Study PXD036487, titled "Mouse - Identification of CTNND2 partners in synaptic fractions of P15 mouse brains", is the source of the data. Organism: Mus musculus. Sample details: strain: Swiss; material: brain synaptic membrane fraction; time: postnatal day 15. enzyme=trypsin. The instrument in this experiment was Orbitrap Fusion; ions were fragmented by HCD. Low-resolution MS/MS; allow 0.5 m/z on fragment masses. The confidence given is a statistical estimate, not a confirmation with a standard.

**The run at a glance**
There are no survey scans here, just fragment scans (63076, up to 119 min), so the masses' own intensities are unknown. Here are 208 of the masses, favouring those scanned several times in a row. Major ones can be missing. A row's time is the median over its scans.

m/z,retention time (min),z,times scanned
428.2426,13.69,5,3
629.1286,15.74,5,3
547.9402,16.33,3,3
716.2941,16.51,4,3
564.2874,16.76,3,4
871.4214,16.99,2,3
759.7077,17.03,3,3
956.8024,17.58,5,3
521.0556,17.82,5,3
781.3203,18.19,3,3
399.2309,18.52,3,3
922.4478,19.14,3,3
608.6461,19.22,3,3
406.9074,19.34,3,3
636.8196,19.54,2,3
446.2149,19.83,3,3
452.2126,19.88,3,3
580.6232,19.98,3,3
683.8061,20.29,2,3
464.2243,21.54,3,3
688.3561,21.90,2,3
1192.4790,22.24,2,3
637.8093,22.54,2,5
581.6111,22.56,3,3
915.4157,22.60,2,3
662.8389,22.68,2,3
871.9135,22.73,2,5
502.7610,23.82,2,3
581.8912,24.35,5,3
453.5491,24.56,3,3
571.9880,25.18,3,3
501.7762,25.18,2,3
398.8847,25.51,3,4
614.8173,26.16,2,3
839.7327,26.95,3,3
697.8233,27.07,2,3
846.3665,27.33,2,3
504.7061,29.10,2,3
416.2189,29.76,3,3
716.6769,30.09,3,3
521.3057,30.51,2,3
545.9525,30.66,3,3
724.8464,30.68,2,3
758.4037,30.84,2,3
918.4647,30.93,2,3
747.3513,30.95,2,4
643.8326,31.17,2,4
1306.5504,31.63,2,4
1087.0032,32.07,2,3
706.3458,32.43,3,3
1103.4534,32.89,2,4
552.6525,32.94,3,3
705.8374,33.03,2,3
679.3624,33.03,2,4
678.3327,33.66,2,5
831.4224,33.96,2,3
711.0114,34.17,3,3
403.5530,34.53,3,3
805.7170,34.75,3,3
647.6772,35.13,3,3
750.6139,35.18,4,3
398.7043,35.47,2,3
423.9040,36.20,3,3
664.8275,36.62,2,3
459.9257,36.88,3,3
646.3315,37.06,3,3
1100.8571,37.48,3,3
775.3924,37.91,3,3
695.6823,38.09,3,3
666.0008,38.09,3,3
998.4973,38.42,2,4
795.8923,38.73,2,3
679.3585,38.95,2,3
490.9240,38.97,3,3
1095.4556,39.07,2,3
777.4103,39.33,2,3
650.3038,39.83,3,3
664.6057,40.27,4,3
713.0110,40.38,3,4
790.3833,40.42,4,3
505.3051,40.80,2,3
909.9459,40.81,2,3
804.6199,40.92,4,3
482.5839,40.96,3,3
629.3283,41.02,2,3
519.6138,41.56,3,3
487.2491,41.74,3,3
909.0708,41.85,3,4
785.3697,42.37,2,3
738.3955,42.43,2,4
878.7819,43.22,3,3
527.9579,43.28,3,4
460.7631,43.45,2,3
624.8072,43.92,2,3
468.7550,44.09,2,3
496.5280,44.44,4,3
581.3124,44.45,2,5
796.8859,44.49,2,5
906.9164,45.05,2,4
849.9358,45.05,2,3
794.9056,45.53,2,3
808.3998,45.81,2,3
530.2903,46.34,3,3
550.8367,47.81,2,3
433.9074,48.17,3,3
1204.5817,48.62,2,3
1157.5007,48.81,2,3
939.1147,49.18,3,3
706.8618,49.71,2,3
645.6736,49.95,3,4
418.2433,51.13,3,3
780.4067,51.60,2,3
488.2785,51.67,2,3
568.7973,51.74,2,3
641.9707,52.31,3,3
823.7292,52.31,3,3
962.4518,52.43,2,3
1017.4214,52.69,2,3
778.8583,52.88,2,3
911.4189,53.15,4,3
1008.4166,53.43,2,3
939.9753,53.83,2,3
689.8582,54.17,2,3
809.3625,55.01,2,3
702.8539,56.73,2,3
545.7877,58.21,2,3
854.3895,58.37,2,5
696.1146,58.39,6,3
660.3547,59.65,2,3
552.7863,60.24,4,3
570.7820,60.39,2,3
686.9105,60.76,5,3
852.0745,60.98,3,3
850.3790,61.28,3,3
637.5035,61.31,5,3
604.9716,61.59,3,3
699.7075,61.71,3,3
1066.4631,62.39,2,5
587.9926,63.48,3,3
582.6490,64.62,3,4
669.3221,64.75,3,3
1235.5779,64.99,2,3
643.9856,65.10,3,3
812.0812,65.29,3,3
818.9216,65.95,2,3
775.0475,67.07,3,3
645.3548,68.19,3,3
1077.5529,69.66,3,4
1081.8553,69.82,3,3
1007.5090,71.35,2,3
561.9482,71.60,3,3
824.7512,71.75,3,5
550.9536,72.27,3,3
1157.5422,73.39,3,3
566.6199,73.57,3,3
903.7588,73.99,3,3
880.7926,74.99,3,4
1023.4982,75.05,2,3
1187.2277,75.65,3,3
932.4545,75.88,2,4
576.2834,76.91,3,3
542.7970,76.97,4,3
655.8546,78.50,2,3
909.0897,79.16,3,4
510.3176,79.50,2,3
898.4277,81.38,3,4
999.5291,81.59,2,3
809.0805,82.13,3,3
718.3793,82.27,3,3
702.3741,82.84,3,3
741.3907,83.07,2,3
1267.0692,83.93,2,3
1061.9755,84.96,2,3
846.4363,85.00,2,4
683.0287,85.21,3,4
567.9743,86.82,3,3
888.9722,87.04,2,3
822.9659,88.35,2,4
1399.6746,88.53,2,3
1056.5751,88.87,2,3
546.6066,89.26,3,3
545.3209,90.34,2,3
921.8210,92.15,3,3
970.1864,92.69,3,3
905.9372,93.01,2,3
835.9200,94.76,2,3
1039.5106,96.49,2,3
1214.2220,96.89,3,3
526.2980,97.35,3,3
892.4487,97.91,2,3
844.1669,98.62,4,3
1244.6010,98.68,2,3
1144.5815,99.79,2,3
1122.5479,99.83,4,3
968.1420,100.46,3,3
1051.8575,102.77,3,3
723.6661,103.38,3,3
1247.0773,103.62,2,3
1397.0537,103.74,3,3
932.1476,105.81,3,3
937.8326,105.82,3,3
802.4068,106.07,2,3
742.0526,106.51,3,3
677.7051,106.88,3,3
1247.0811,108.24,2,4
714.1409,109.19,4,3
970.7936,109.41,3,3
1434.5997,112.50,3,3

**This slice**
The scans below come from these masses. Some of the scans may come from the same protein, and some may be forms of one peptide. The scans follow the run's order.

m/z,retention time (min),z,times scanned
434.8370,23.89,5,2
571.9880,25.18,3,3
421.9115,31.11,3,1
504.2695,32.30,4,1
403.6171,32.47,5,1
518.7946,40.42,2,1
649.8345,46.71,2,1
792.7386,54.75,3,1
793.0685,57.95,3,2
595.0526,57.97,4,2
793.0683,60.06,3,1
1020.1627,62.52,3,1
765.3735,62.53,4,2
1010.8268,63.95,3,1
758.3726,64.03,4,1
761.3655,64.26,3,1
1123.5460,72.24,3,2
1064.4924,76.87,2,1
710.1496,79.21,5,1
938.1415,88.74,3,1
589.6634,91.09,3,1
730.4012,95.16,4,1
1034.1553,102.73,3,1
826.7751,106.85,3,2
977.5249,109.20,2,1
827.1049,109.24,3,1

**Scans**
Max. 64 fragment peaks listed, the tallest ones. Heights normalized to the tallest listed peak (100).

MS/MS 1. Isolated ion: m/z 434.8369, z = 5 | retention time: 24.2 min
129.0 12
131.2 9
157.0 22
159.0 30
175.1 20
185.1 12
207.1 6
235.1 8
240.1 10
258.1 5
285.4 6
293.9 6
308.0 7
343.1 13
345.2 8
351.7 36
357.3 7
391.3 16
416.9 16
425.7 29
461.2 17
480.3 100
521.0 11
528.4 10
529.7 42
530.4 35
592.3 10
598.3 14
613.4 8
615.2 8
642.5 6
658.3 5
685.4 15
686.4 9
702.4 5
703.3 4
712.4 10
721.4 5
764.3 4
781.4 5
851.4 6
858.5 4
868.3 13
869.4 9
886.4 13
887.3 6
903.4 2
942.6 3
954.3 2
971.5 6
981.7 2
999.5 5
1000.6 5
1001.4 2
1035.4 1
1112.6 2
Proposed sequence: QDGRGTPSSLLVSAVPHHRR
P(correct): 99%
Source protein: Myotubularin-related protein 5 (Sbf1, Q6ZPE2)
Matched peaks: 175.1 [y1] | 351.7 [y5^2+] | 391.3 [y10^3+ or b8-18^2+] | 480.3 [y8^2+] | 529.7 [y9^2+] | 598.3 [b6-17] | 615.2 [b6] | 685.4 [b14^2+ or y5-17] | 702.4 [y5] | 712.4 [b7] | 781.4 [b8-18] | 858.5 [a9] | 868.3 [b9-18] | 886.4 [b9] | 887.3 [b9 isotope] | 942.6 [y8-17] | 999.5 [b10] | 1112.6 [b11]

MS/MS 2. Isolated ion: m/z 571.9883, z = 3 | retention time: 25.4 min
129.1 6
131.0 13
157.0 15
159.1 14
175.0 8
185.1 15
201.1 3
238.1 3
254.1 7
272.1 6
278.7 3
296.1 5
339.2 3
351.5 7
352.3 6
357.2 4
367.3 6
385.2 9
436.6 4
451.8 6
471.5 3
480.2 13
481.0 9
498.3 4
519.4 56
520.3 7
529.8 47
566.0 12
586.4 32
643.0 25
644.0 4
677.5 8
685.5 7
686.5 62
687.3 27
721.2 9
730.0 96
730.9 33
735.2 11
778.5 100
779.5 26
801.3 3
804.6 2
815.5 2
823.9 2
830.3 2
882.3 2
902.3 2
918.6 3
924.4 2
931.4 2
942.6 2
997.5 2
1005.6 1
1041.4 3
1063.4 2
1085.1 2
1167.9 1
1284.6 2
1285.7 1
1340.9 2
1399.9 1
Relative to scan 1, this peptide measures about 456.21 Da lighter. The peaks in common include that scan's y1, y8^2+ and y9^2+. Moved by the same mass: that scan's b6 to 159.1 (b2 here).
Proposed sequence: GTPSSLLVSAVPHHRR
P(correct): 99%
Source protein: Myotubularin-related protein 5 (Sbf1, Q6ZPE2)
Matched peaks: 131.0 [a2] | 159.1 [b2] | 175.0 [y1] | 238.1 [b3-18] | 480.2 [y8^2+] | 519.4 [y14^3+] | 529.8 [y9^2+] | 566.0 [parent-18^3+] | 586.4 [y10^2+] | 643.0 [y11^2+] | 677.5 [y12-18^2+] | 685.5 [y5-17] | 686.5 [y12^2+] | 721.2 [y13-18^2+] | 730.0 [y13^2+] | 778.5 [y14^2+] | 801.3 [y6]

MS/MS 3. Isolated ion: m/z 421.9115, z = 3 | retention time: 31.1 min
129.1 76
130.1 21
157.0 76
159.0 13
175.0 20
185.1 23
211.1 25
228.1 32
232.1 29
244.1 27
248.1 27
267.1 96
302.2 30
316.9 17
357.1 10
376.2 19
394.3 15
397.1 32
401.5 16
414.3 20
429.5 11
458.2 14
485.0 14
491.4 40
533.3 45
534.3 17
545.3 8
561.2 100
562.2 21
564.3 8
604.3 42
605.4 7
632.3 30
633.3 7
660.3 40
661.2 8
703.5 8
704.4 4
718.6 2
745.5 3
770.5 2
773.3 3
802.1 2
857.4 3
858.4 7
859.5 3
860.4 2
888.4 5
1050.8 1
Proposed sequence: ARWFVLDKTK
P(correct): 99%
Source protein: Myotubularin-related protein 5 (Sbf1, Q6ZPE2)
Matched peaks: 129.1 [y1-18] | 159.0 [immonium W] | 211.1 [b2-17] | 228.1 [b2] | 248.1 [y2] | 376.2 [y3] | 397.1 [b3-17] | 414.3 [b3] | 491.4 [y4] | 533.3 [a4] | 561.2 [b4] | 562.2 [b4 isotope] | 604.3 [y5] | 605.4 [y5 isotope] | 660.3 [b5] | 661.2 [b5 isotope] | 703.5 [y6] | 704.4 [y6 isotope] | 745.5 [a6] | 773.3 [b6] | 888.4 [b7]

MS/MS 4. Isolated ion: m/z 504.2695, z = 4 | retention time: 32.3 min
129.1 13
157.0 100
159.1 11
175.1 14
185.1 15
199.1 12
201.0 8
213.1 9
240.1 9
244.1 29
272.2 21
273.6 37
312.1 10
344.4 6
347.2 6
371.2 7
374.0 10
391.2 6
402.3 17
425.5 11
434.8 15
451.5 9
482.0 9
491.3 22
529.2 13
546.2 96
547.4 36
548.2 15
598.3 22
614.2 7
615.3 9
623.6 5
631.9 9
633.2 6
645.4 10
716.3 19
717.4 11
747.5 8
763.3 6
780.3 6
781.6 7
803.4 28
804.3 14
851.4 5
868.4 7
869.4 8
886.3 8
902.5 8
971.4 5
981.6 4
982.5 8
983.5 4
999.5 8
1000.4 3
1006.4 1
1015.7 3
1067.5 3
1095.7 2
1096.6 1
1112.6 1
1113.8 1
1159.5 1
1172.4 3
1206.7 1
Relative to scan 1, this peptide measures about 156.10 Da lighter. Shared peaks include scan 1's b6, b9, b10, b11 and y1. Shifted by that mass, divided by the ion's charge: scan 1's y5 to 546.2 (y4 here), y5^2+ to 273.6 (y4^2+ here), y8^2+ to 402.3 (y7^2+ here).
Proposed sequence: QDGRGTPSSLLVSAVPHHR
P(correct): 99%
Source protein: Myotubularin-related protein 5 (Sbf1, Q6ZPE2)
Matched peaks: 157.0 [y2^2+ or y1-18] | 175.1 [y1] | 244.1 [b2] | 273.6 [y4^2+] | 312.1 [y2] | 402.3 [y7^2+] | 434.8 [b9-18^2+] | 491.3 [b10-18^2+] | 529.2 [y4-17] | 546.2 [y4] | 547.4 [y4 isotope] | 598.3 [b6-17 or b12-17^2+] | 615.3 [b6] | 645.4 [y5] | 716.3 [y6] | 717.4 [y6 isotope] | 803.4 [y7] | 804.3 [y7 isotope] | 868.4 [b9-18] | 869.4 [b9-17] | 886.3 [b9] | 902.5 [y8] | 999.5 [b10] | 1000.4 [b10 isotope] | 1112.6 [b11]

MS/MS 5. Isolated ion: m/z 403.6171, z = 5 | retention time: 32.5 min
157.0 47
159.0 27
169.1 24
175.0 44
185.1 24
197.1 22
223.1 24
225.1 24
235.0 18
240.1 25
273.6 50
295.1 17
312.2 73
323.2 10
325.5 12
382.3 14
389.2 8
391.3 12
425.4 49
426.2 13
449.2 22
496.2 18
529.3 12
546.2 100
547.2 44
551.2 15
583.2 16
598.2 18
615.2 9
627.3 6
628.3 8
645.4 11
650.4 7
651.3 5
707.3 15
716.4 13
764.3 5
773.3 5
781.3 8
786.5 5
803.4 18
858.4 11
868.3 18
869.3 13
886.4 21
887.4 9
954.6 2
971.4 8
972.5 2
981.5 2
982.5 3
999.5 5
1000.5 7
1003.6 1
The same neutral mass as scan 4, in a different charge state and at about the same time. The peaks in common include that scan's b10, y1, y2, y4, y4^2+, y5, y6 and y7.
Proposed sequence: QDGRGTPSSLLVSAVPHHR
P(correct): 99%
Source protein: Myotubularin-related protein 5 (Sbf1, Q6ZPE2)
Matched peaks: 157.0 [y1-18 or y2^2+] | 175.0 [y1] | 225.1 [y3^2+] | 273.6 [y4^2+] | 295.1 [y2-17] | 312.2 [y2] | 323.2 [y5^2+] | 449.2 [y3] | 496.2 [b5-18] | 529.3 [y4-17] | 546.2 [y4] | 547.2 [y4 isotope] | 598.2 [b6-17] | 615.2 [b6] | 627.3 [y5-18] | 628.3 [y5-17] | 645.4 [y5] | 716.4 [y6] | 781.3 [b8-18] | 786.5 [y7-17] | 803.4 [y7] | 868.3 [b9-18] | 886.4 [b9 or y17^2+] | 971.4 [a10] | 981.5 [b10-18] | 982.5 [b10-17] | 999.5 [b10]

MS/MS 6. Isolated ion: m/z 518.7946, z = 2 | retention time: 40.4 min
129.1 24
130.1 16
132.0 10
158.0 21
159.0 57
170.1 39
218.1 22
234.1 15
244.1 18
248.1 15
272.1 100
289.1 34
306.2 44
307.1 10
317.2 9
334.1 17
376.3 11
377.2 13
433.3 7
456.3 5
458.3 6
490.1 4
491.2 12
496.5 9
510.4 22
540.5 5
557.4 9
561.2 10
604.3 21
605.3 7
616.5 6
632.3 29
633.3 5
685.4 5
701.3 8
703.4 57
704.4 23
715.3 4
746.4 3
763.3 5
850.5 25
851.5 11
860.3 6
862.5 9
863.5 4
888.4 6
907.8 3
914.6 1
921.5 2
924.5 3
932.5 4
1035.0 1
Compared with scan 3, this peptide measures about 227.14 Da lighter. Recurring here: that scan's y2, y3, y4, y5 and y6. Moved by the same mass: that scan's b4 to 334.1 (b2 here), b5 to 433.3 (b3 here).
Proposed sequence: WFVLDKTK
P(correct): 99%
Source protein: Myotubularin-related protein 5 (Sbf1, Q6ZPE2)
Matched peaks: 129.1 [y1-18] | 248.1 [y2] | 306.2 [a2] | 334.1 [b2] | 376.3 [y3] | 433.3 [b3] | 491.2 [y4] | 604.3 [y5] | 605.3 [y5 isotope] | 685.4 [y6-18] | 703.4 [y6] | 704.4 [y6 isotope] | 850.5 [y7] | 851.5 [y7 isotope]

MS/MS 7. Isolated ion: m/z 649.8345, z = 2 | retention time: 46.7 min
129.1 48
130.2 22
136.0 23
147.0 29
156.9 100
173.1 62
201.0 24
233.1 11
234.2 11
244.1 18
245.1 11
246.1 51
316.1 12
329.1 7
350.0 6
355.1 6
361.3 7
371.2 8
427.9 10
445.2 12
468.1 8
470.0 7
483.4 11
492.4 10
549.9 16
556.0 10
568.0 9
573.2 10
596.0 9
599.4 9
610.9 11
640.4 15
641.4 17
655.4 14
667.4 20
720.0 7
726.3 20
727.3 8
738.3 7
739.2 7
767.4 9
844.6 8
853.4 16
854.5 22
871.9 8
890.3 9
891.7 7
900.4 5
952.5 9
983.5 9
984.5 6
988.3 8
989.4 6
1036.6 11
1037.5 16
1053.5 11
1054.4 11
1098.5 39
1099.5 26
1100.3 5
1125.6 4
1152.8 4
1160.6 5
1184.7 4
Proposed sequence: TVDEKAFFDVK
P(correct): 99%
Source protein: Myotubularin-related protein 5 (Sbf1, Q6ZPE2)
Matched peaks: 129.1 [y1-18] | 147.0 [y1] | 173.1 [a2] | 201.0 [b2] | 246.1 [y2] | 316.1 [b3] | 361.3 [y3] | 427.9 [y7^2+] | 445.2 [b4] | 492.4 [y8^2+] | 549.9 [y9^2+] | 573.2 [b5] | 599.4 [y10^2+] | 655.4 [y5] | 726.3 [y6] | 727.3 [y6 isotope] | 854.5 [y7] | 983.5 [y8] | 984.5 [y8 isotope] | 1036.6 [b9-17] | 1053.5 [b9] | 1098.5 [y9] | 1099.5 [y9 isotope]

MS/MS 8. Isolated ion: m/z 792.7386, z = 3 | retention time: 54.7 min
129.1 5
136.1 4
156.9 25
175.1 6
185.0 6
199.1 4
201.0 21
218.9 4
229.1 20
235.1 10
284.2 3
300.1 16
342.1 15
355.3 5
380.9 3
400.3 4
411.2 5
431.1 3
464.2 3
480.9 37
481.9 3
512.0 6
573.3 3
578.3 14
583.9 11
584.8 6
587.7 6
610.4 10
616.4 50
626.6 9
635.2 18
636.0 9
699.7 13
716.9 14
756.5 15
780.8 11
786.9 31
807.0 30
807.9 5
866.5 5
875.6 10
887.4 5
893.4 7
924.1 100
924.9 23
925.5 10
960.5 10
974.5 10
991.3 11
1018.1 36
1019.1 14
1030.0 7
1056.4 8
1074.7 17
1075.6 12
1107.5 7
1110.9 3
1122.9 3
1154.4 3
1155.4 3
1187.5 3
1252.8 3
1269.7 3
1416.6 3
Proposed sequence: DLLSTPHTNGAPPDSGFLRPQR
P(correct): 99%
Source protein: Myotubularin-related protein 5 (Sbf1, Q6ZPE2)
Matched peaks: 156.9 [y1-18] | 175.1 [y1] | 201.0 [a2 or y3^2+] | 229.1 [b2] | 342.1 [b3] | 400.3 [y3] | 411.2 [b4-18] | 480.9 [y8^2+] | 583.9 [y16^3+] | 616.4 [y17^3+] | 635.2 [y11^2+] | 699.7 [y13^2+ or b14-18^2+] | 716.9 [y20^3+] | 756.5 [y14^2+] | 780.8 [b16^2+] | 786.9 [parent-18^3+] | 807.0 [y15^2+] | 866.5 [y16-18^2+] | 875.6 [y16^2+] | 924.1 [y17^2+] | 960.5 [y8] | 974.5 [y18^2+] | 1018.1 [y19^2+] | 1074.7 [y20^2+] | 1107.5 [b11] | 1154.4 [y10-18] | 1187.5 [b12-17] | 1269.7 [y11] | 1416.6 [b14]

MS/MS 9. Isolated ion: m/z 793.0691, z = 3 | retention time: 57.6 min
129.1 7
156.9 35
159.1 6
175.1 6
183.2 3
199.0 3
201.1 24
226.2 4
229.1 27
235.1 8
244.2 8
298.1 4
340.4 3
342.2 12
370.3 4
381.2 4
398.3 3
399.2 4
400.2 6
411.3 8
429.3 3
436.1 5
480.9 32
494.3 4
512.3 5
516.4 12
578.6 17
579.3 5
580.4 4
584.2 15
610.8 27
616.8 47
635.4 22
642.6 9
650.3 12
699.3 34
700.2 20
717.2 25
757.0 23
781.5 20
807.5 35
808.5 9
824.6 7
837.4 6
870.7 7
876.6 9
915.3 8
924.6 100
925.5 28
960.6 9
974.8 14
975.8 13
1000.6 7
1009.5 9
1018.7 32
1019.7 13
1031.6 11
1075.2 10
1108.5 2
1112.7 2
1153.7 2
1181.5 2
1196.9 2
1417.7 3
Compared with scan 8, the neutral mass is about 0.99 Da heavier. The peaks in common include that scan's y8, y8^2+, y11^2+, y14^2+, y17^3+, y18^2+, y20^2+ and y20^3+.
Proposed sequence: DLLSTPHTN(+0.98)GAPPDSGFLRPQR
P(correct): 95%
Source protein: Myotubularin-related protein 5 (Sbf1, Q6ZPE2)
Matched peaks: 156.9 [y1-18] | 175.1 [y1] | 201.1 [a2 or y3^2+] | 229.1 [b2] | 342.2 [b3] | 400.2 [y3] | 411.3 [b4-18] | 429.3 [b4] | 480.9 [y8^2+] | 512.3 [b5-18] | 616.8 [y17^3+] | 635.4 [y11^2+] | 650.3 [y18^3+] | 699.3 [y13^2+] | 717.2 [y20^3+] | 757.0 [y14^2+] | 781.5 [b16^2+] | 807.5 [y15^2+] | 837.4 [a8] | 924.6 [y17^2+] | 960.6 [y8] | 974.8 [y18^2+] | 1009.5 [a10 or y19-18^2+] | 1018.7 [y19^2+] | 1075.2 [y20^2+] | 1108.5 [b11] | 1417.7 [b14]

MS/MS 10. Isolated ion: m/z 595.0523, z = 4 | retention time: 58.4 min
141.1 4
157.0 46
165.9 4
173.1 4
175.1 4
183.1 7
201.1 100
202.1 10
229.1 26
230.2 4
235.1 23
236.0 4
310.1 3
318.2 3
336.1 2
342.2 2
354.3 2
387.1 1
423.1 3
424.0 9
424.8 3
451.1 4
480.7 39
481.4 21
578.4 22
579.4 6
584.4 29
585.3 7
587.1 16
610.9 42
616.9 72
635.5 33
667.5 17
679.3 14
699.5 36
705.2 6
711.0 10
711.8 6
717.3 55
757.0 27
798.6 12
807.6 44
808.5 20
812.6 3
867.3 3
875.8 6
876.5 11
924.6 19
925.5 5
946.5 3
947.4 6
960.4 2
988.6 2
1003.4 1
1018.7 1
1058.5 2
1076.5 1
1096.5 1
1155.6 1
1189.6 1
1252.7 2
The same neutral mass as scan 9, at another charge. Shared peaks include scan 9's y8^2+, y11^2+, y13^2+, y14^2+, y15^2+, y17^2+, y17^3+ and y20^3+.
Proposed sequence: DLLSTPHTN(+0.98)GAPPDSGFLRPQR
P(correct): 98%
Source protein: Myotubularin-related protein 5 (Sbf1, Q6ZPE2)
Matched peaks: 157.0 [y1-18] | 175.1 [y1] | 201.1 [a2] | 229.1 [b2] | 342.2 [b3] | 424.0 [y11^3+] | 480.7 [y8^2+] | 584.4 [y16^3+] | 587.1 [y10^2+] | 616.9 [y17^3+] | 635.5 [y11^2+] | 679.3 [y19^3+] | 699.5 [y13^2+] | 717.3 [y20^3+] | 757.0 [y14^2+] | 798.6 [y15-18^2+ or y6-18] | 807.6 [y15^2+] | 924.6 [y17^2+] | 960.4 [y8]

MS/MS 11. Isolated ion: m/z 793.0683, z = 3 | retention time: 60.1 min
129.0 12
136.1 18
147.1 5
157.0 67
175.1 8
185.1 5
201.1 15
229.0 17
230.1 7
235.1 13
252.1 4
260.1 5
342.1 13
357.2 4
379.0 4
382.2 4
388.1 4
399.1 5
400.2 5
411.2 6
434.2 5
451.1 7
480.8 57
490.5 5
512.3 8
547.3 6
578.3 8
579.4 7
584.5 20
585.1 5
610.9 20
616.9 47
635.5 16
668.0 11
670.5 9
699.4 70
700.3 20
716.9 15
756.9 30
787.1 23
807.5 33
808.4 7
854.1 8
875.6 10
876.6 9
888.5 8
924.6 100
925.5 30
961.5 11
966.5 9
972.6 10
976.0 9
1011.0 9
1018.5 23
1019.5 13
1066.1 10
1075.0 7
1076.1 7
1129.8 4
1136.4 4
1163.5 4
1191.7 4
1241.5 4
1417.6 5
The same precursor as scan 9, but 2 min later. Shared peaks include that scan's y11^2+, y13^2+, y14^2+, y15^2+, y17^2+, y17^3+, y19^2+ and y20^2+.
Proposed sequence: DLLSTPHTN(+0.98)GAPPDSGFLRPQR
P(correct): 90%
Source protein: Myotubularin-related protein 5 (Sbf1, Q6ZPE2)
Matched peaks: 157.0 [y1-18] | 175.1 [y1] | 201.1 [a2] | 229.0 [b2] | 342.1 [b3] | 382.2 [y3-18] | 411.2 [b4-18] | 480.8 [y8^2+] | 512.3 [b5-18] | 584.5 [y16^3+] | 616.9 [y17^3+] | 635.5 [y11^2+] | 699.4 [y13^2+] | 756.9 [y14^2+] | 787.1 [parent-18^3+] | 807.5 [y15^2+] | 924.6 [y17^2+] | 1018.5 [y19^2+] | 1066.1 [y20-18^2+] | 1075.0 [y20^2+] | 1417.6 [b14]

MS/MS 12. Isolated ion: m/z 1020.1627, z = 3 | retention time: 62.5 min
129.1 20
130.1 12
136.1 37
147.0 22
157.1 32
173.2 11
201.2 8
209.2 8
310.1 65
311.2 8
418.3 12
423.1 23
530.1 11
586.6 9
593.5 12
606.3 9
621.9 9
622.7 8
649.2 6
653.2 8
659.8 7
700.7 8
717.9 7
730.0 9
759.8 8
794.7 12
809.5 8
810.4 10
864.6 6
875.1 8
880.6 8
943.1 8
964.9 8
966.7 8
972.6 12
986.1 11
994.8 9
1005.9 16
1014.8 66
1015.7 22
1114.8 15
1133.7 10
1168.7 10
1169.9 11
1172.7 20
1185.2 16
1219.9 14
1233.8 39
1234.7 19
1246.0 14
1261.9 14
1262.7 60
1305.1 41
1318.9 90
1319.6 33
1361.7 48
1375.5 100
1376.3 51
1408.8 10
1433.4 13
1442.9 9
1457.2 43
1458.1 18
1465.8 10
Proposed sequence: RSTSTLYSQFQTAESENRSYEGILYK
P(correct): 99%
Source protein: Myotubularin-related protein 5 (Sbf1, Q6ZPE2)
Matched peaks: 129.1 [a1 or y1-18] | 136.1 [immonium Y] | 147.0 [y1] | 173.2 [b3^2+] | 310.1 [y2] | 423.1 [y3] | 530.1 [y13^3+] | 593.5 [y5] | 621.9 [y10^2+] | 700.7 [b12^2+] | 730.0 [y12^2+] | 794.7 [y13^2+] | 809.5 [b7] | 880.6 [y15^2+] | 972.6 [y8] | 1233.8 [b21^2+] | 1261.9 [b22^2+] | 1305.1 [y22-18^2+] | 1318.9 [b23^2+] | 1375.5 [b24^2+] | 1457.2 [b25^2+]

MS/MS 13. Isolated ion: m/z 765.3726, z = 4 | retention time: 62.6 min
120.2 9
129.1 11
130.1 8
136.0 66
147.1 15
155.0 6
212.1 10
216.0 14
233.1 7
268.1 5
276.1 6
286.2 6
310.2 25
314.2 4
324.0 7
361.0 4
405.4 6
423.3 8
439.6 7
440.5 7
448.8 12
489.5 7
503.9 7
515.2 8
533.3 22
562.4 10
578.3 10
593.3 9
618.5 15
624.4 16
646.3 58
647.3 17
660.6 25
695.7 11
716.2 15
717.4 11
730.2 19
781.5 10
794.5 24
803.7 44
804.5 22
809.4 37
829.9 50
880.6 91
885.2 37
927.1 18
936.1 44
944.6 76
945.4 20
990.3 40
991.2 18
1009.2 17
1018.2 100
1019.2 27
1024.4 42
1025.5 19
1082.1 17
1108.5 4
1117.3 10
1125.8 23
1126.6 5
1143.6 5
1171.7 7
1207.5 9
Same neutral mass as scan 12, at another charge and at about the same time. Shared peaks include scan 12's b7, y1, y2, y3, y5, y13^2+ and y15^2+.
Proposed sequence: RSTSTLYSQFQTAESENRSYEGILYK
P(correct): 99%
Source protein: Myotubularin-related protein 5 (Sbf1, Q6ZPE2)
Matched peaks: 120.2 [immonium F] | 129.1 [a1 or y1-18] | 136.0 [immonium Y] | 147.1 [y1] | 212.1 [y3^2+] | 310.2 [y2] | 423.3 [y3] | 448.8 [b8^2+] | 515.2 [b5-18] | 533.3 [b5] | 593.3 [y5] | 646.3 [b6] | 647.3 [b6 isotope] | 794.5 [y13^2+] | 809.4 [b7] | 829.9 [y14^2+] | 880.6 [y15^2+] | 944.6 [y16^2+] | 1018.2 [y17^2+] | 1024.4 [b9] | 1025.5 [b9 isotope] | 1082.1 [y18^2+] | 1125.8 [y19^2+] | 1143.6 [a10] | 1171.7 [b10] | 1207.5 [y20^2+]

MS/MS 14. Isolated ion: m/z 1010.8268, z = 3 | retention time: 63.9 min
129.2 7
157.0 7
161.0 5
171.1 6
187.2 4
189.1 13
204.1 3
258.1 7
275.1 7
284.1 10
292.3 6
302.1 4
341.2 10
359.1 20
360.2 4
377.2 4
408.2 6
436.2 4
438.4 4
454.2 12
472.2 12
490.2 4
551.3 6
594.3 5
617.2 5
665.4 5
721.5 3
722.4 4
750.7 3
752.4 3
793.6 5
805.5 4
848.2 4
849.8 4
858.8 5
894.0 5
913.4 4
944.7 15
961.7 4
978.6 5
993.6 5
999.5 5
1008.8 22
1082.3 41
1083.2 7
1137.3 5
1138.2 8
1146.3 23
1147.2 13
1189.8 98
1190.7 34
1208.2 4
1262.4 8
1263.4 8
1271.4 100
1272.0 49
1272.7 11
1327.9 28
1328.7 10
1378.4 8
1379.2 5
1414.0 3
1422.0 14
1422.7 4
Proposed sequence: STSTLYSQFQTAESENRSYEGILYKK
P(correct): 99%
Source protein: Myotubularin-related protein 5 (Sbf1, Q6ZPE2)
Matched peaks: 161.0 [a2] | 171.1 [b2-18] | 189.1 [b2] | 275.1 [y2] | 359.1 [b4-18] | 360.2 [b4-18 isotope] | 377.2 [b4] | 438.4 [y3] | 472.2 [b5-18] | 490.2 [b5] | 551.3 [y4] | 721.5 [y6] | 722.4 [b7-18] | 858.8 [y14^2+] | 894.0 [y15^2+] | 944.7 [y16^2+] | 1008.8 [y17^2+] | 1082.3 [y18^2+] | 1146.3 [y19^2+] | 1189.8 [y20^2+] | 1262.4 [y21-18^2+ or y21-17^2+] | 1271.4 [y21^2+] | 1327.9 [y22^2+] | 1378.4 [y23^2+] | 1422.0 [y24^2+]

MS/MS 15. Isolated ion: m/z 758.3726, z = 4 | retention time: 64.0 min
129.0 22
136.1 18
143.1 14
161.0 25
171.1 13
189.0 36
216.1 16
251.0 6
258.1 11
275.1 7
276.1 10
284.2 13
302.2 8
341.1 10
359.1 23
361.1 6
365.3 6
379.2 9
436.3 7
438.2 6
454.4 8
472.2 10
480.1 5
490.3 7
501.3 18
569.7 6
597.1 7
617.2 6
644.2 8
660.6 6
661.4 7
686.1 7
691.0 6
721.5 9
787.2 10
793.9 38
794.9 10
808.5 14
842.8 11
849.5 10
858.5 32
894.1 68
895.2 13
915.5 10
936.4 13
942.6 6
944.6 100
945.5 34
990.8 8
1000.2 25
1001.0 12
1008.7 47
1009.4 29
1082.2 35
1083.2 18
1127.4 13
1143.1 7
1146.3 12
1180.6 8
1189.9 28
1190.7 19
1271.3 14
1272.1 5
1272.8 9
The same neutral mass as scan 14, in a different charge state and at about the same time. Shared peaks include that scan's y14^2+, y15^2+, y16^2+, y17^2+, y18^2+, y19^2+, y20^2+ and y21^2+.
Proposed sequence: STSTLYSQFQTAESENRSYEGILYKK
P(correct): 99%
Source protein: Myotubularin-related protein 5 (Sbf1, Q6ZPE2)
Matched peaks: 129.0 [y1-18] | 136.1 [immonium Y] | 161.0 [a2] | 171.1 [b2-18] | 189.0 [b2] | 258.1 [b3-18 or y2-17] | 275.1 [y2] | 276.1 [b3] | 359.1 [b4-18] | 438.2 [y3] | 472.2 [b5-18] | 490.3 [b5] | 686.1 [y11^2+] | 721.5 [y6] | 793.9 [y13^2+] | 849.5 [y14-18^2+] | 858.5 [y14^2+] | 894.1 [y15^2+] | 944.6 [y16^2+] | 1008.7 [y17^2+] | 1009.4 [b18^2+] | 1082.2 [y18^2+] | 1146.3 [y19^2+] | 1180.6 [y20-18^2+] | 1189.9 [y20^2+] | 1271.3 [y21^2+]

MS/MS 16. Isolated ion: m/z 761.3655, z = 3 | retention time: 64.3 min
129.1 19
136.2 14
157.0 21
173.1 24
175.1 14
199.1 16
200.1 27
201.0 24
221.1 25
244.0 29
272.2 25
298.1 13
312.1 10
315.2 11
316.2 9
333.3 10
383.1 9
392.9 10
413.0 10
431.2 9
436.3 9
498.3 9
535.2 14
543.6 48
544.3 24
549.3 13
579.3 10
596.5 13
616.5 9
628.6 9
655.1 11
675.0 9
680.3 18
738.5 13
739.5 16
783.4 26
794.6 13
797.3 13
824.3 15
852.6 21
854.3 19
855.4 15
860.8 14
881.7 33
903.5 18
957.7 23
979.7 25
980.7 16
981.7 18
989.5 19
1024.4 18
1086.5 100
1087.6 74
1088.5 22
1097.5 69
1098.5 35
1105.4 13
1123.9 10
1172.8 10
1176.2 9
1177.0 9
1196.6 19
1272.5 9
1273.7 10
Proposed sequence: RVYNFCAQDVPSAQQWVDR
P(correct): 90%
Source protein: Myotubularin-related protein 5 (Sbf1, Q6ZPE2)
Matched peaks: 129.1 [a1 or b2^2+] | 136.2 [immonium Y] | 175.1 [y1] | 272.2 [y2-18] | 543.6 [y9^2+] | 549.3 [b9^2+] | 680.3 [b5] | 783.4 [b6] | 854.3 [b15^2+ or b7] | 989.5 [y8] | 1086.5 [y9] | 1087.6 [y9 isotope] | 1097.5 [b9] | 1098.5 [b9 isotope] | 1196.6 [b10]

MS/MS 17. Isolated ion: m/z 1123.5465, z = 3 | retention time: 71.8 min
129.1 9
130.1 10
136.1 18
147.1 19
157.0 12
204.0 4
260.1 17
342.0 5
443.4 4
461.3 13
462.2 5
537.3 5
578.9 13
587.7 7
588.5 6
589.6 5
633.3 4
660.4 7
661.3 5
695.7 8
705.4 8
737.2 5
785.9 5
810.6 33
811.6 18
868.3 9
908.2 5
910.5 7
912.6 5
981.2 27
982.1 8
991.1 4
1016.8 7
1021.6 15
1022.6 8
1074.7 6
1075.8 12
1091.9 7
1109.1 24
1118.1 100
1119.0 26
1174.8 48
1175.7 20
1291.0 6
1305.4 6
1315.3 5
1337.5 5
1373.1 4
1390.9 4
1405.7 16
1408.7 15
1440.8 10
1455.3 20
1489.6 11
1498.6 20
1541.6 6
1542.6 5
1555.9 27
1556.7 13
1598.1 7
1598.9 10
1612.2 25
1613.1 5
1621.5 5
Proposed sequence: RTPMFYNYTYAPEDTEVLRPYSNVSNLK
P(correct): 99%
Source protein: Myotubularin-related protein 5 (Sbf1, Q6ZPE2)
Matched peaks: 129.1 [a1 or y1-18] | 130.1 [y1-17 or b2^2+] | 136.1 [immonium Y] | 147.1 [y1] | 260.1 [y2] | 443.4 [y4-18] | 461.3 [y4] | 462.2 [y4 isotope] | 537.3 [b8^2+] | 578.9 [b9-18^2+ or y15^3+] | 587.7 [b9^2+] | 633.3 [b5] | 695.7 [y12^2+] | 810.6 [y14^2+] | 868.3 [y15^2+] | 910.5 [b7] | 981.2 [y17^2+] | 1021.6 [y9] | 1022.6 [y9 isotope] | 1174.8 [b19^2+] | 1337.5 [b10] | 1408.7 [b11] | 1489.6 [b25-18^2+ or b25-17^2+] | 1498.6 [b25^2+ or y25-18^2+] | 1612.2 [b27^2+]

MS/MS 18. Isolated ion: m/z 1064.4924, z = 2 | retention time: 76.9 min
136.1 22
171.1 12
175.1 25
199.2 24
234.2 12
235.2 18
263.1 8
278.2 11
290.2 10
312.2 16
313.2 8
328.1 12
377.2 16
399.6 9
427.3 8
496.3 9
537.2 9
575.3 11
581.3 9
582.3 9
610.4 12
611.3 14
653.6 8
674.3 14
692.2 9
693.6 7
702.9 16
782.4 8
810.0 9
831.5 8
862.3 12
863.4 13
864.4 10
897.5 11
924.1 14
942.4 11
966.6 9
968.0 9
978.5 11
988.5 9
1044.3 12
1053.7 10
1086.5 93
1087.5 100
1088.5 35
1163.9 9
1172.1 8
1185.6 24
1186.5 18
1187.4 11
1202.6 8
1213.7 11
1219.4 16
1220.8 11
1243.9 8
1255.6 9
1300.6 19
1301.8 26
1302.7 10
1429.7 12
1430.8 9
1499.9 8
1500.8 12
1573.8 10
Proposed sequence: VYNFCAQDVPSAQQWVDR at M+2
P(correct): 60%
Other candidates: VYNFCAQ(+0.98)DVPSAQQWVDR at M+1 (35%)
Source protein: Myotubularin-related protein 5 (Sbf1, Q6ZPE2)
Matched peaks, assuming the first: 136.1 [immonium Y] | 175.1 [y1] | 235.2 [a2] | 263.1 [b2] | 290.2 [y2] | 377.2 [b3] | 496.3 [a4] | 575.3 [y4] | 831.5 [y6] | 1086.5 [y9] | 1185.6 [y10] | 1186.5 [y10 isotope] | 1300.6 [y11]

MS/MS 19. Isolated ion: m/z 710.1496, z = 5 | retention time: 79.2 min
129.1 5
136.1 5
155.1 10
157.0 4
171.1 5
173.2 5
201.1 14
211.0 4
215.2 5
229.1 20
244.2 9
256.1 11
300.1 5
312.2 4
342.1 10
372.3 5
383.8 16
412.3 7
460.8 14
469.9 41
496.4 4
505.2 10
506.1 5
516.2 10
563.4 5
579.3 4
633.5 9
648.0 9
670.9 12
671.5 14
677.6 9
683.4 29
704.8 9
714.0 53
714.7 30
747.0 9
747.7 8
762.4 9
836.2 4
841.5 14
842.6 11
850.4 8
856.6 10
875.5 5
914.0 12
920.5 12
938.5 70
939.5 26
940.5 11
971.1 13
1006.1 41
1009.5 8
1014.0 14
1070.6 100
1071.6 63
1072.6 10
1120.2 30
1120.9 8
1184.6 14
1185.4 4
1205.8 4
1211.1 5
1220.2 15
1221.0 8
Proposed sequence: YYDHRMDTECKGVIDLAEVEAVAPGTPTIGAPK
P(correct): 90%
Source protein: Myotubularin-related protein 5 (Sbf1, Q6ZPE2)
Matched peaks: 129.1 [y1-18] | 244.2 [y2] | 342.1 [y7^2+] | 372.3 [y4] | 469.9 [y10^2+] | 505.2 [y11^2+] | 579.3 [b4] | 683.4 [y7] | 714.0 [b18^3+] | 841.5 [y9] | 856.6 [b14^2+] | 914.0 [b15^2+] | 920.5 [y10-18] | 938.5 [y10] | 939.5 [y10 isotope] | 1006.1 [b17^2+] | 1009.5 [y11] | 1070.6 [b18^2+] | 1120.2 [b19^2+] | 1184.6 [b20^2+] | 1211.1 [b21-18^2+] | 1220.2 [b21^2+]

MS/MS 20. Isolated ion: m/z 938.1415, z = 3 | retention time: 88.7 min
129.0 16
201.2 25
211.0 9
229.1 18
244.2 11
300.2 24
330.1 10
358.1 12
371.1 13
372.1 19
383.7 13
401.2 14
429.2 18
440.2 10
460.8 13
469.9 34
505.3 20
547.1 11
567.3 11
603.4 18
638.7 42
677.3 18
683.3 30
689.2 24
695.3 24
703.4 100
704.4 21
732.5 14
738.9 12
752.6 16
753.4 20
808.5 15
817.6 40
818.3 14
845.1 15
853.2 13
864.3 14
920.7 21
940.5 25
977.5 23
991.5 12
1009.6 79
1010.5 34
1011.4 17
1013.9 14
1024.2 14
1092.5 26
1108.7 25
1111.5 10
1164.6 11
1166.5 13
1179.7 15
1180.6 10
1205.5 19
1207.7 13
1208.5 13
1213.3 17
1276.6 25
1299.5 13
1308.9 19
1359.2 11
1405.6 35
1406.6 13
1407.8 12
Compared with scan 19, this peptide measures about 734.31 Da lighter. Shared peaks include that scan's y2, y4, y7, y10^2+, y11 and y11^2+. Shifted by that mass, divided by the ion's charge: scan 19's b15^2+ to 547.1 (b10^2+ here), b17^2+ to 638.7 (b12^2+ here), b18^2+ to 703.4 (b13^2+ here), b20^2+ to 817.6 (b15^2+ here), b21^2+ to 853.2 (b16^2+ here).
Proposed sequence: MDTECKGVIDLAEVEAVAPGTPTIGAPK
P(correct): 99%
Source protein: Myotubularin-related protein 5 (Sbf1, Q6ZPE2)
Matched peaks: 229.1 [b2-18] | 244.2 [y2] | 330.1 [b3-18] | 372.1 [y4] | 469.9 [y10^2+] | 505.3 [y11^2+] | 547.1 [b10^2+] | 603.4 [b11^2+] | 638.7 [b12^2+] | 683.3 [y7] | 703.4 [b13^2+] | 808.5 [b15-18^2+] | 817.6 [b15^2+] | 853.2 [b16^2+] | 864.3 [b8] | 977.5 [b9] | 991.5 [y11-18] | 1009.6 [y11] | 1010.5 [y11 isotope] | 1092.5 [b10] | 1108.7 [y12] | 1164.6 [b23^2+] | 1179.7 [y13] | 1180.6 [y13 isotope] | 1205.5 [b11] | 1276.6 [b12] | 1308.9 [y14] | 1405.6 [b13] | 1406.6 [b13 isotope]

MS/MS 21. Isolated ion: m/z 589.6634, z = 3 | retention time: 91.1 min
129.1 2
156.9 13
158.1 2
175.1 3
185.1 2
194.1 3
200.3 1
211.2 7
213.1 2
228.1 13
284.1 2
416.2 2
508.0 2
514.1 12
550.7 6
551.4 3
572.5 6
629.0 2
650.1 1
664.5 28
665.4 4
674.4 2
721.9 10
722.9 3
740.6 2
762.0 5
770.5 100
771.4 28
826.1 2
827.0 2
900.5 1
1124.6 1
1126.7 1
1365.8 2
Proposed sequence: VQPDAISRLLEELQR
P(correct): 99%
Source protein: Myotubularin-related protein 5 (Sbf1, Q6ZPE2)
Matched peaks: 156.9 [y1-18] | 175.1 [y1] | 211.2 [b2-17] | 228.1 [b2] | 416.2 [y3] | 514.1 [y13^3+] | 572.5 [y9^2+] | 629.0 [y10^2+] | 664.5 [y11^2+] | 674.4 [y5] | 721.9 [y12^2+] | 770.5 [y13^2+] | 900.5 [y7]

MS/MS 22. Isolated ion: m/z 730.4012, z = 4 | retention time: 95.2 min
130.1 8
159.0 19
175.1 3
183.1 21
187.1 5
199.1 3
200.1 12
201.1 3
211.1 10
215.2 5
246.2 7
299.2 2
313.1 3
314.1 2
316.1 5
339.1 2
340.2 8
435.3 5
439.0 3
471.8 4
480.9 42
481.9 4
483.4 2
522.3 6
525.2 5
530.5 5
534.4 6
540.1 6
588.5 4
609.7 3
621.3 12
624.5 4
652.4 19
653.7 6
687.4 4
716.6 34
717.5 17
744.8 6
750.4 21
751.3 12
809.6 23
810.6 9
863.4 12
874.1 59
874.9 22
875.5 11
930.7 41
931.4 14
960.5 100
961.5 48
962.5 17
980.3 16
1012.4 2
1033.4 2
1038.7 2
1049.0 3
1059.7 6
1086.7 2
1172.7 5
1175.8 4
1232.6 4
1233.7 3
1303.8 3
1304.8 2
Proposed sequence: AQLKGVRPDPLQQWELVPIEVFEAR
P(correct): 99%
Source protein: Myotubularin-related protein 5 (Sbf1, Q6ZPE2)
Matched peaks: 159.0 [immonium W] | 175.1 [y1] | 183.1 [b2-17] | 200.1 [b2] | 246.2 [y2] | 299.2 [b6^2+] | 313.1 [b3] | 480.9 [y8^2+] | 483.4 [b9^2+] | 522.3 [y4] | 530.5 [y9^2+] | 588.5 [b11^2+] | 621.3 [y5] | 652.4 [b12^2+] | 716.6 [b13^2+] | 750.4 [y6] | 751.3 [y6 isotope] | 809.6 [b14^2+] | 863.4 [y7] | 874.1 [b15^2+] | 930.7 [b16^2+] | 960.5 [y8] | 961.5 [y8 isotope] | 980.3 [b17^2+] | 1059.7 [y9] | 1172.7 [y10] | 1175.8 [b11]

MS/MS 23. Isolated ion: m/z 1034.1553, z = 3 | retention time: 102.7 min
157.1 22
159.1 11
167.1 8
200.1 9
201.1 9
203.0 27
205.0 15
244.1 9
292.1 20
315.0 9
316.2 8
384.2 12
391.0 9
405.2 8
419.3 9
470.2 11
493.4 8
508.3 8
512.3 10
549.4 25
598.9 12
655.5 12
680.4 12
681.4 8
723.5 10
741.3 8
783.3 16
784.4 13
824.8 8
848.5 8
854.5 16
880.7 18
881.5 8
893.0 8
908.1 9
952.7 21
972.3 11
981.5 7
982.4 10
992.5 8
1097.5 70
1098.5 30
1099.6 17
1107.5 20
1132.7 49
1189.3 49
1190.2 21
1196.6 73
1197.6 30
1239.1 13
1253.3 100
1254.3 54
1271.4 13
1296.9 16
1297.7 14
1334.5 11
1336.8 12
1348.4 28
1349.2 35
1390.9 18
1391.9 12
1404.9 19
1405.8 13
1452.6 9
Proposed sequence: RVYNFCAQDVPSAQQWVDRIQSCLSDA at M+1
P(correct): 99%
Source protein: Myotubularin-related protein 5 (Sbf1, Q6ZPE2)
Matched peaks: 159.1 [immonium W] | 205.0 [y2] | 292.1 [y3] | 405.2 [y4] | 419.3 [b3] | 508.3 [y5] | 549.4 [b9^2+] | 598.9 [b10^2+] | 680.4 [b5] | 783.3 [b6] | 824.8 [y14^2+] | 854.5 [b7 or b15^2+] | 952.7 [y17^2+] | 982.4 [b8] | 992.5 [y9] | 1097.5 [b9] | 1098.5 [b9 isotope] | 1107.5 [y10] | 1132.7 [b19^2+] | 1189.3 [b20^2+] | 1196.6 [b10] | 1197.6 [b10 isotope] | 1253.3 [b21^2+] | 1296.9 [b22^2+] | 1348.4 [b23^2+] | 1404.9 [b24^2+]

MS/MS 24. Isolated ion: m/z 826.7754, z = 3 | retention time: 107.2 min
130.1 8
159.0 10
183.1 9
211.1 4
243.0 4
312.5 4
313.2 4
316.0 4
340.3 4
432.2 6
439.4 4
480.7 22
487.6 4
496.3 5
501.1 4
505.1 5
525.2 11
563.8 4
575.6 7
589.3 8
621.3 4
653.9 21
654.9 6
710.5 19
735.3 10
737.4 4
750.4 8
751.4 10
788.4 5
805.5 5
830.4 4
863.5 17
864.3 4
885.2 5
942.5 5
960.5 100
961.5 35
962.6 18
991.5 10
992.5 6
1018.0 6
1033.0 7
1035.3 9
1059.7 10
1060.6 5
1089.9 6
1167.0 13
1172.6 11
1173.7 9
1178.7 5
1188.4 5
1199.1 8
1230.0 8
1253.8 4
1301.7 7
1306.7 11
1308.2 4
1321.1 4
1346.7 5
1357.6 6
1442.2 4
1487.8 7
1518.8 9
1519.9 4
Relative to scan 22, this peptide measures about 440.27 Da lighter. Recurring here: that scan's y5, y6, y8, y8^2+, y9 and y10. Moved by the same mass, divided by the ion's charge: that scan's b13^2+ to 496.3 (b9^2+ here), b14^2+ to 589.3 (b10^2+ here), b15^2+ to 653.9 (b11^2+ here), b16^2+ to 710.5 (b12^2+ here).
Proposed sequence: GVRPDPLQQWELVPIEVFEAR
P(correct): 99%
Source protein: Myotubularin-related protein 5 (Sbf1, Q6ZPE2)
Matched peaks: 159.0 [immonium W] | 313.2 [b3] | 480.7 [y8^2+] | 496.3 [b9^2+] | 505.1 [y4-17] | 525.2 [b5] | 589.3 [b10^2+] | 621.3 [y5] | 653.9 [b11^2+] | 710.5 [b12^2+] | 735.3 [b7 or y12-18^2+] | 750.4 [y6] | 751.4 [b13-17^2+ or b13-18^2+] | 863.5 [y7 or b8] | 942.5 [y8-18] | 960.5 [y8] | 961.5 [y8 isotope] | 991.5 [b9] | 992.5 [b9 isotope] | 1035.3 [y17^2+] | 1059.7 [y9] | 1060.6 [y9 isotope] | 1172.6 [y10] | 1173.7 [y10 isotope] | 1301.7 [y11] | 1306.7 [b11] | 1487.8 [y12] | 1518.8 [b13] | 1519.9 [b13 isotope]

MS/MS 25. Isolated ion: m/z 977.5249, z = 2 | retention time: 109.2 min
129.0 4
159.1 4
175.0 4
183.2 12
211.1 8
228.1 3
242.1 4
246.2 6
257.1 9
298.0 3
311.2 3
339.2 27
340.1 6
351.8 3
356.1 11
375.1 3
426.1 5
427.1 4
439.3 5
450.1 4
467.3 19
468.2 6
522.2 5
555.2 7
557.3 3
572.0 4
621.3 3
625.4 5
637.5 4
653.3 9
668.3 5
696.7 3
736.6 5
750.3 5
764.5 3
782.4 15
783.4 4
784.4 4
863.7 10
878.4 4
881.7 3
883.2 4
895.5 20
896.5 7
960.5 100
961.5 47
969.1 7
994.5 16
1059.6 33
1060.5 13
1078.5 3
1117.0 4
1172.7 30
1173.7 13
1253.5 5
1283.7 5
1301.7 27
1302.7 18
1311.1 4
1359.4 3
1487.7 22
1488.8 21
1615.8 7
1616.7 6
Relative to scan 24, this peptide measures about 524.27 Da lighter. The peaks in common include scan 24's y5, y6, y8, y9, y10, y11 and y12. Shifted by that mass: that scan's b9 to 467.3 (b4 here), b11 to 782.4 (b6 here), b13 to 994.5 (b8 here).
Proposed sequence: PLQQWELVPIEVFEAR
P(correct): 99%
Source protein: Myotubularin-related protein 5 (Sbf1, Q6ZPE2)
Matched peaks: 159.1 [immonium W] | 175.0 [y1] | 183.2 [a2] | 211.1 [b2] | 228.1 [y2-18] | 246.2 [y2] | 311.2 [a3] | 339.2 [b3] | 375.1 [y3] | 439.3 [a4] | 450.1 [b4-17] | 467.3 [b4] | 468.2 [b4 isotope] | 522.2 [y4] | 621.3 [y5] | 625.4 [a5] | 653.3 [b5] | 750.3 [y6] | 764.5 [b6-18] | 782.4 [b6] | 783.4 [b6 isotope] | 863.7 [y14-18^2+ or y7] | 878.4 [b7-17] | 895.5 [b7] | 896.5 [b7 isotope] | 960.5 [y8] | 961.5 [y8 isotope] | 994.5 [b8] | 1059.6 [y9] | 1060.5 [y9 isotope] | 1172.7 [y10] | 1173.7 [y10 isotope] | 1283.7 [y11-18] | 1301.7 [y11] | 1302.7 [y11 isotope] | 1487.7 [y12] | 1488.8 [y12 isotope] | 1615.8 [y13] | 1616.7 [y13 isotope]

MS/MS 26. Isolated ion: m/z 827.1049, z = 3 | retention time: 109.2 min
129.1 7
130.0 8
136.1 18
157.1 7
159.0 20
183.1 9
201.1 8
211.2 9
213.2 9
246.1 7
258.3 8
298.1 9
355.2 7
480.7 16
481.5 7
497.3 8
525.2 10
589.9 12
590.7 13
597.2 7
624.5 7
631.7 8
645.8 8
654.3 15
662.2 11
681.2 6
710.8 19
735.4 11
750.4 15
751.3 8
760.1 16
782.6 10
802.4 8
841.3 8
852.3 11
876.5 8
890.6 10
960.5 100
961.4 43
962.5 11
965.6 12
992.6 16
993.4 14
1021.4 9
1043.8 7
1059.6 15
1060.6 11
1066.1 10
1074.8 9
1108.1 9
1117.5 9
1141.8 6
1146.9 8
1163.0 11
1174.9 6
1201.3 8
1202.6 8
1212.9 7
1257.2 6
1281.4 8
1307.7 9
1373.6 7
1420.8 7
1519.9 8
Compared with scan 24, the neutral mass is about 0.99 Da heavier. The peaks in common include scan 24's b5, b11^2+, b12^2+, y6, y8, y8^2+ and y9.
Proposed sequence: GVRPDPLQQ(+0.98)WELVPIEVFEAR
P(correct): 50%
Other candidates: GVRPDPLQ(+0.98)QWELVPIEVFEAR (50%)
Source protein: Myotubularin-related protein 5 (Sbf1, Q6ZPE2)
Matched peaks, assuming the first: 129.1 [a2] | 159.0 [immonium W] | 246.1 [y2] | 480.7 [y8^2+] | 525.2 [b5] | 589.9 [b10^2+] | 654.3 [b11^2+] | 710.8 [b12^2+] | 735.4 [b7] | 750.4 [y6] | 751.3 [y6 isotope] | 960.5 [y8] | 961.4 [y8 isotope] | 992.6 [b9] | 1059.6 [y9] | 1060.6 [y9 isotope] | 1117.5 [b19^2+] | 1202.6 [y20-18^2+] | 1307.7 [b11] | 1420.8 [b12] | 1519.9 [b13]

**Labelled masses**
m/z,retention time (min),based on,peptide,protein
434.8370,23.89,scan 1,QDGRGTPSSLLVSAVPHHRR,Sbf1
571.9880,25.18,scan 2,GTPSSLLVSAVPHHRR,Sbf1
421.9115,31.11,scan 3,ARWFVLDKTK,Sbf1
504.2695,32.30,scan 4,QDGRGTPSSLLVSAVPHHR,Sbf1
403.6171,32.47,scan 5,QDGRGTPSSLLVSAVPHHR,Sbf1
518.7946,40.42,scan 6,WFVLDKTK,Sbf1
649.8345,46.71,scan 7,TVDEKAFFDVK,Sbf1
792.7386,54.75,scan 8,DLLSTPHTNGAPPDSGFLRPQR,Sbf1
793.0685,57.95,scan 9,DLLSTPHTN(+0.98)GAPPDSGFLRPQR,Sbf1
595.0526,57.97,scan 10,DLLSTPHTN(+0.98)GAPPDSGFLRPQR,Sbf1
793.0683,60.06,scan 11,DLLSTPHTN(+0.98)GAPPDSGFLRPQR,Sbf1
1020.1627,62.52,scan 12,RSTSTLYSQFQTAESENRSYEGILYK,Sbf1
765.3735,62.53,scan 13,RSTSTLYSQFQTAESENRSYEGILYK,Sbf1
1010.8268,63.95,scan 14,STSTLYSQFQTAESENRSYEGILYKK,Sbf1
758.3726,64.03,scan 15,STSTLYSQFQTAESENRSYEGILYKK,Sbf1
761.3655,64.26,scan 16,RVYNFCAQDVPSAQQWVDR,Sbf1
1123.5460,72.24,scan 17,RTPMFYNYTYAPEDTEVLRPYSNVSNLK,Sbf1
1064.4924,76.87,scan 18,VYNFCAQDVPSAQQWVDR at M+2 (uncertain),Sbf1
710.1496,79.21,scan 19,YYDHRMDTECKGVIDLAEVEAVAPGTPTIGAPK,Sbf1
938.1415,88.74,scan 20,MDTECKGVIDLAEVEAVAPGTPTIGAPK,Sbf1
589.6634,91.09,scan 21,VQPDAISRLLEELQR,Sbf1
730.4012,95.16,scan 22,AQLKGVRPDPLQQWELVPIEVFEAR,Sbf1
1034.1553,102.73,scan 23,RVYNFCAQDVPSAQQWVDRIQSCLSDA at M+1,Sbf1
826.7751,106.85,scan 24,GVRPDPLQQWELVPIEVFEAR,Sbf1
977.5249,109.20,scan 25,PLQQWELVPIEVFEAR,Sbf1
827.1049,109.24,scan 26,GVRPDPLQQ(+0.98)WELVPIEVFEAR (site uncertain),Sbf1

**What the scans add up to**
- Scans 1, 2, 3, 4, 5, 6, 7, 8, 9, 10, 11, 12, 13, 14, 15, 16, 17, 18, 19, 20, 21, 22, 23, 24, 25 and 26: 19 peptides of Myotubularin-related protein 5 (Sbf1, Q6ZPE2). These scans cover residues 1302-1323, 1333-1357, 1563-1590, 1645-1659, 1688-1707, 1745-1771, 1780-1789, 1794-1837 and 1841-1867 of its 1867 residues.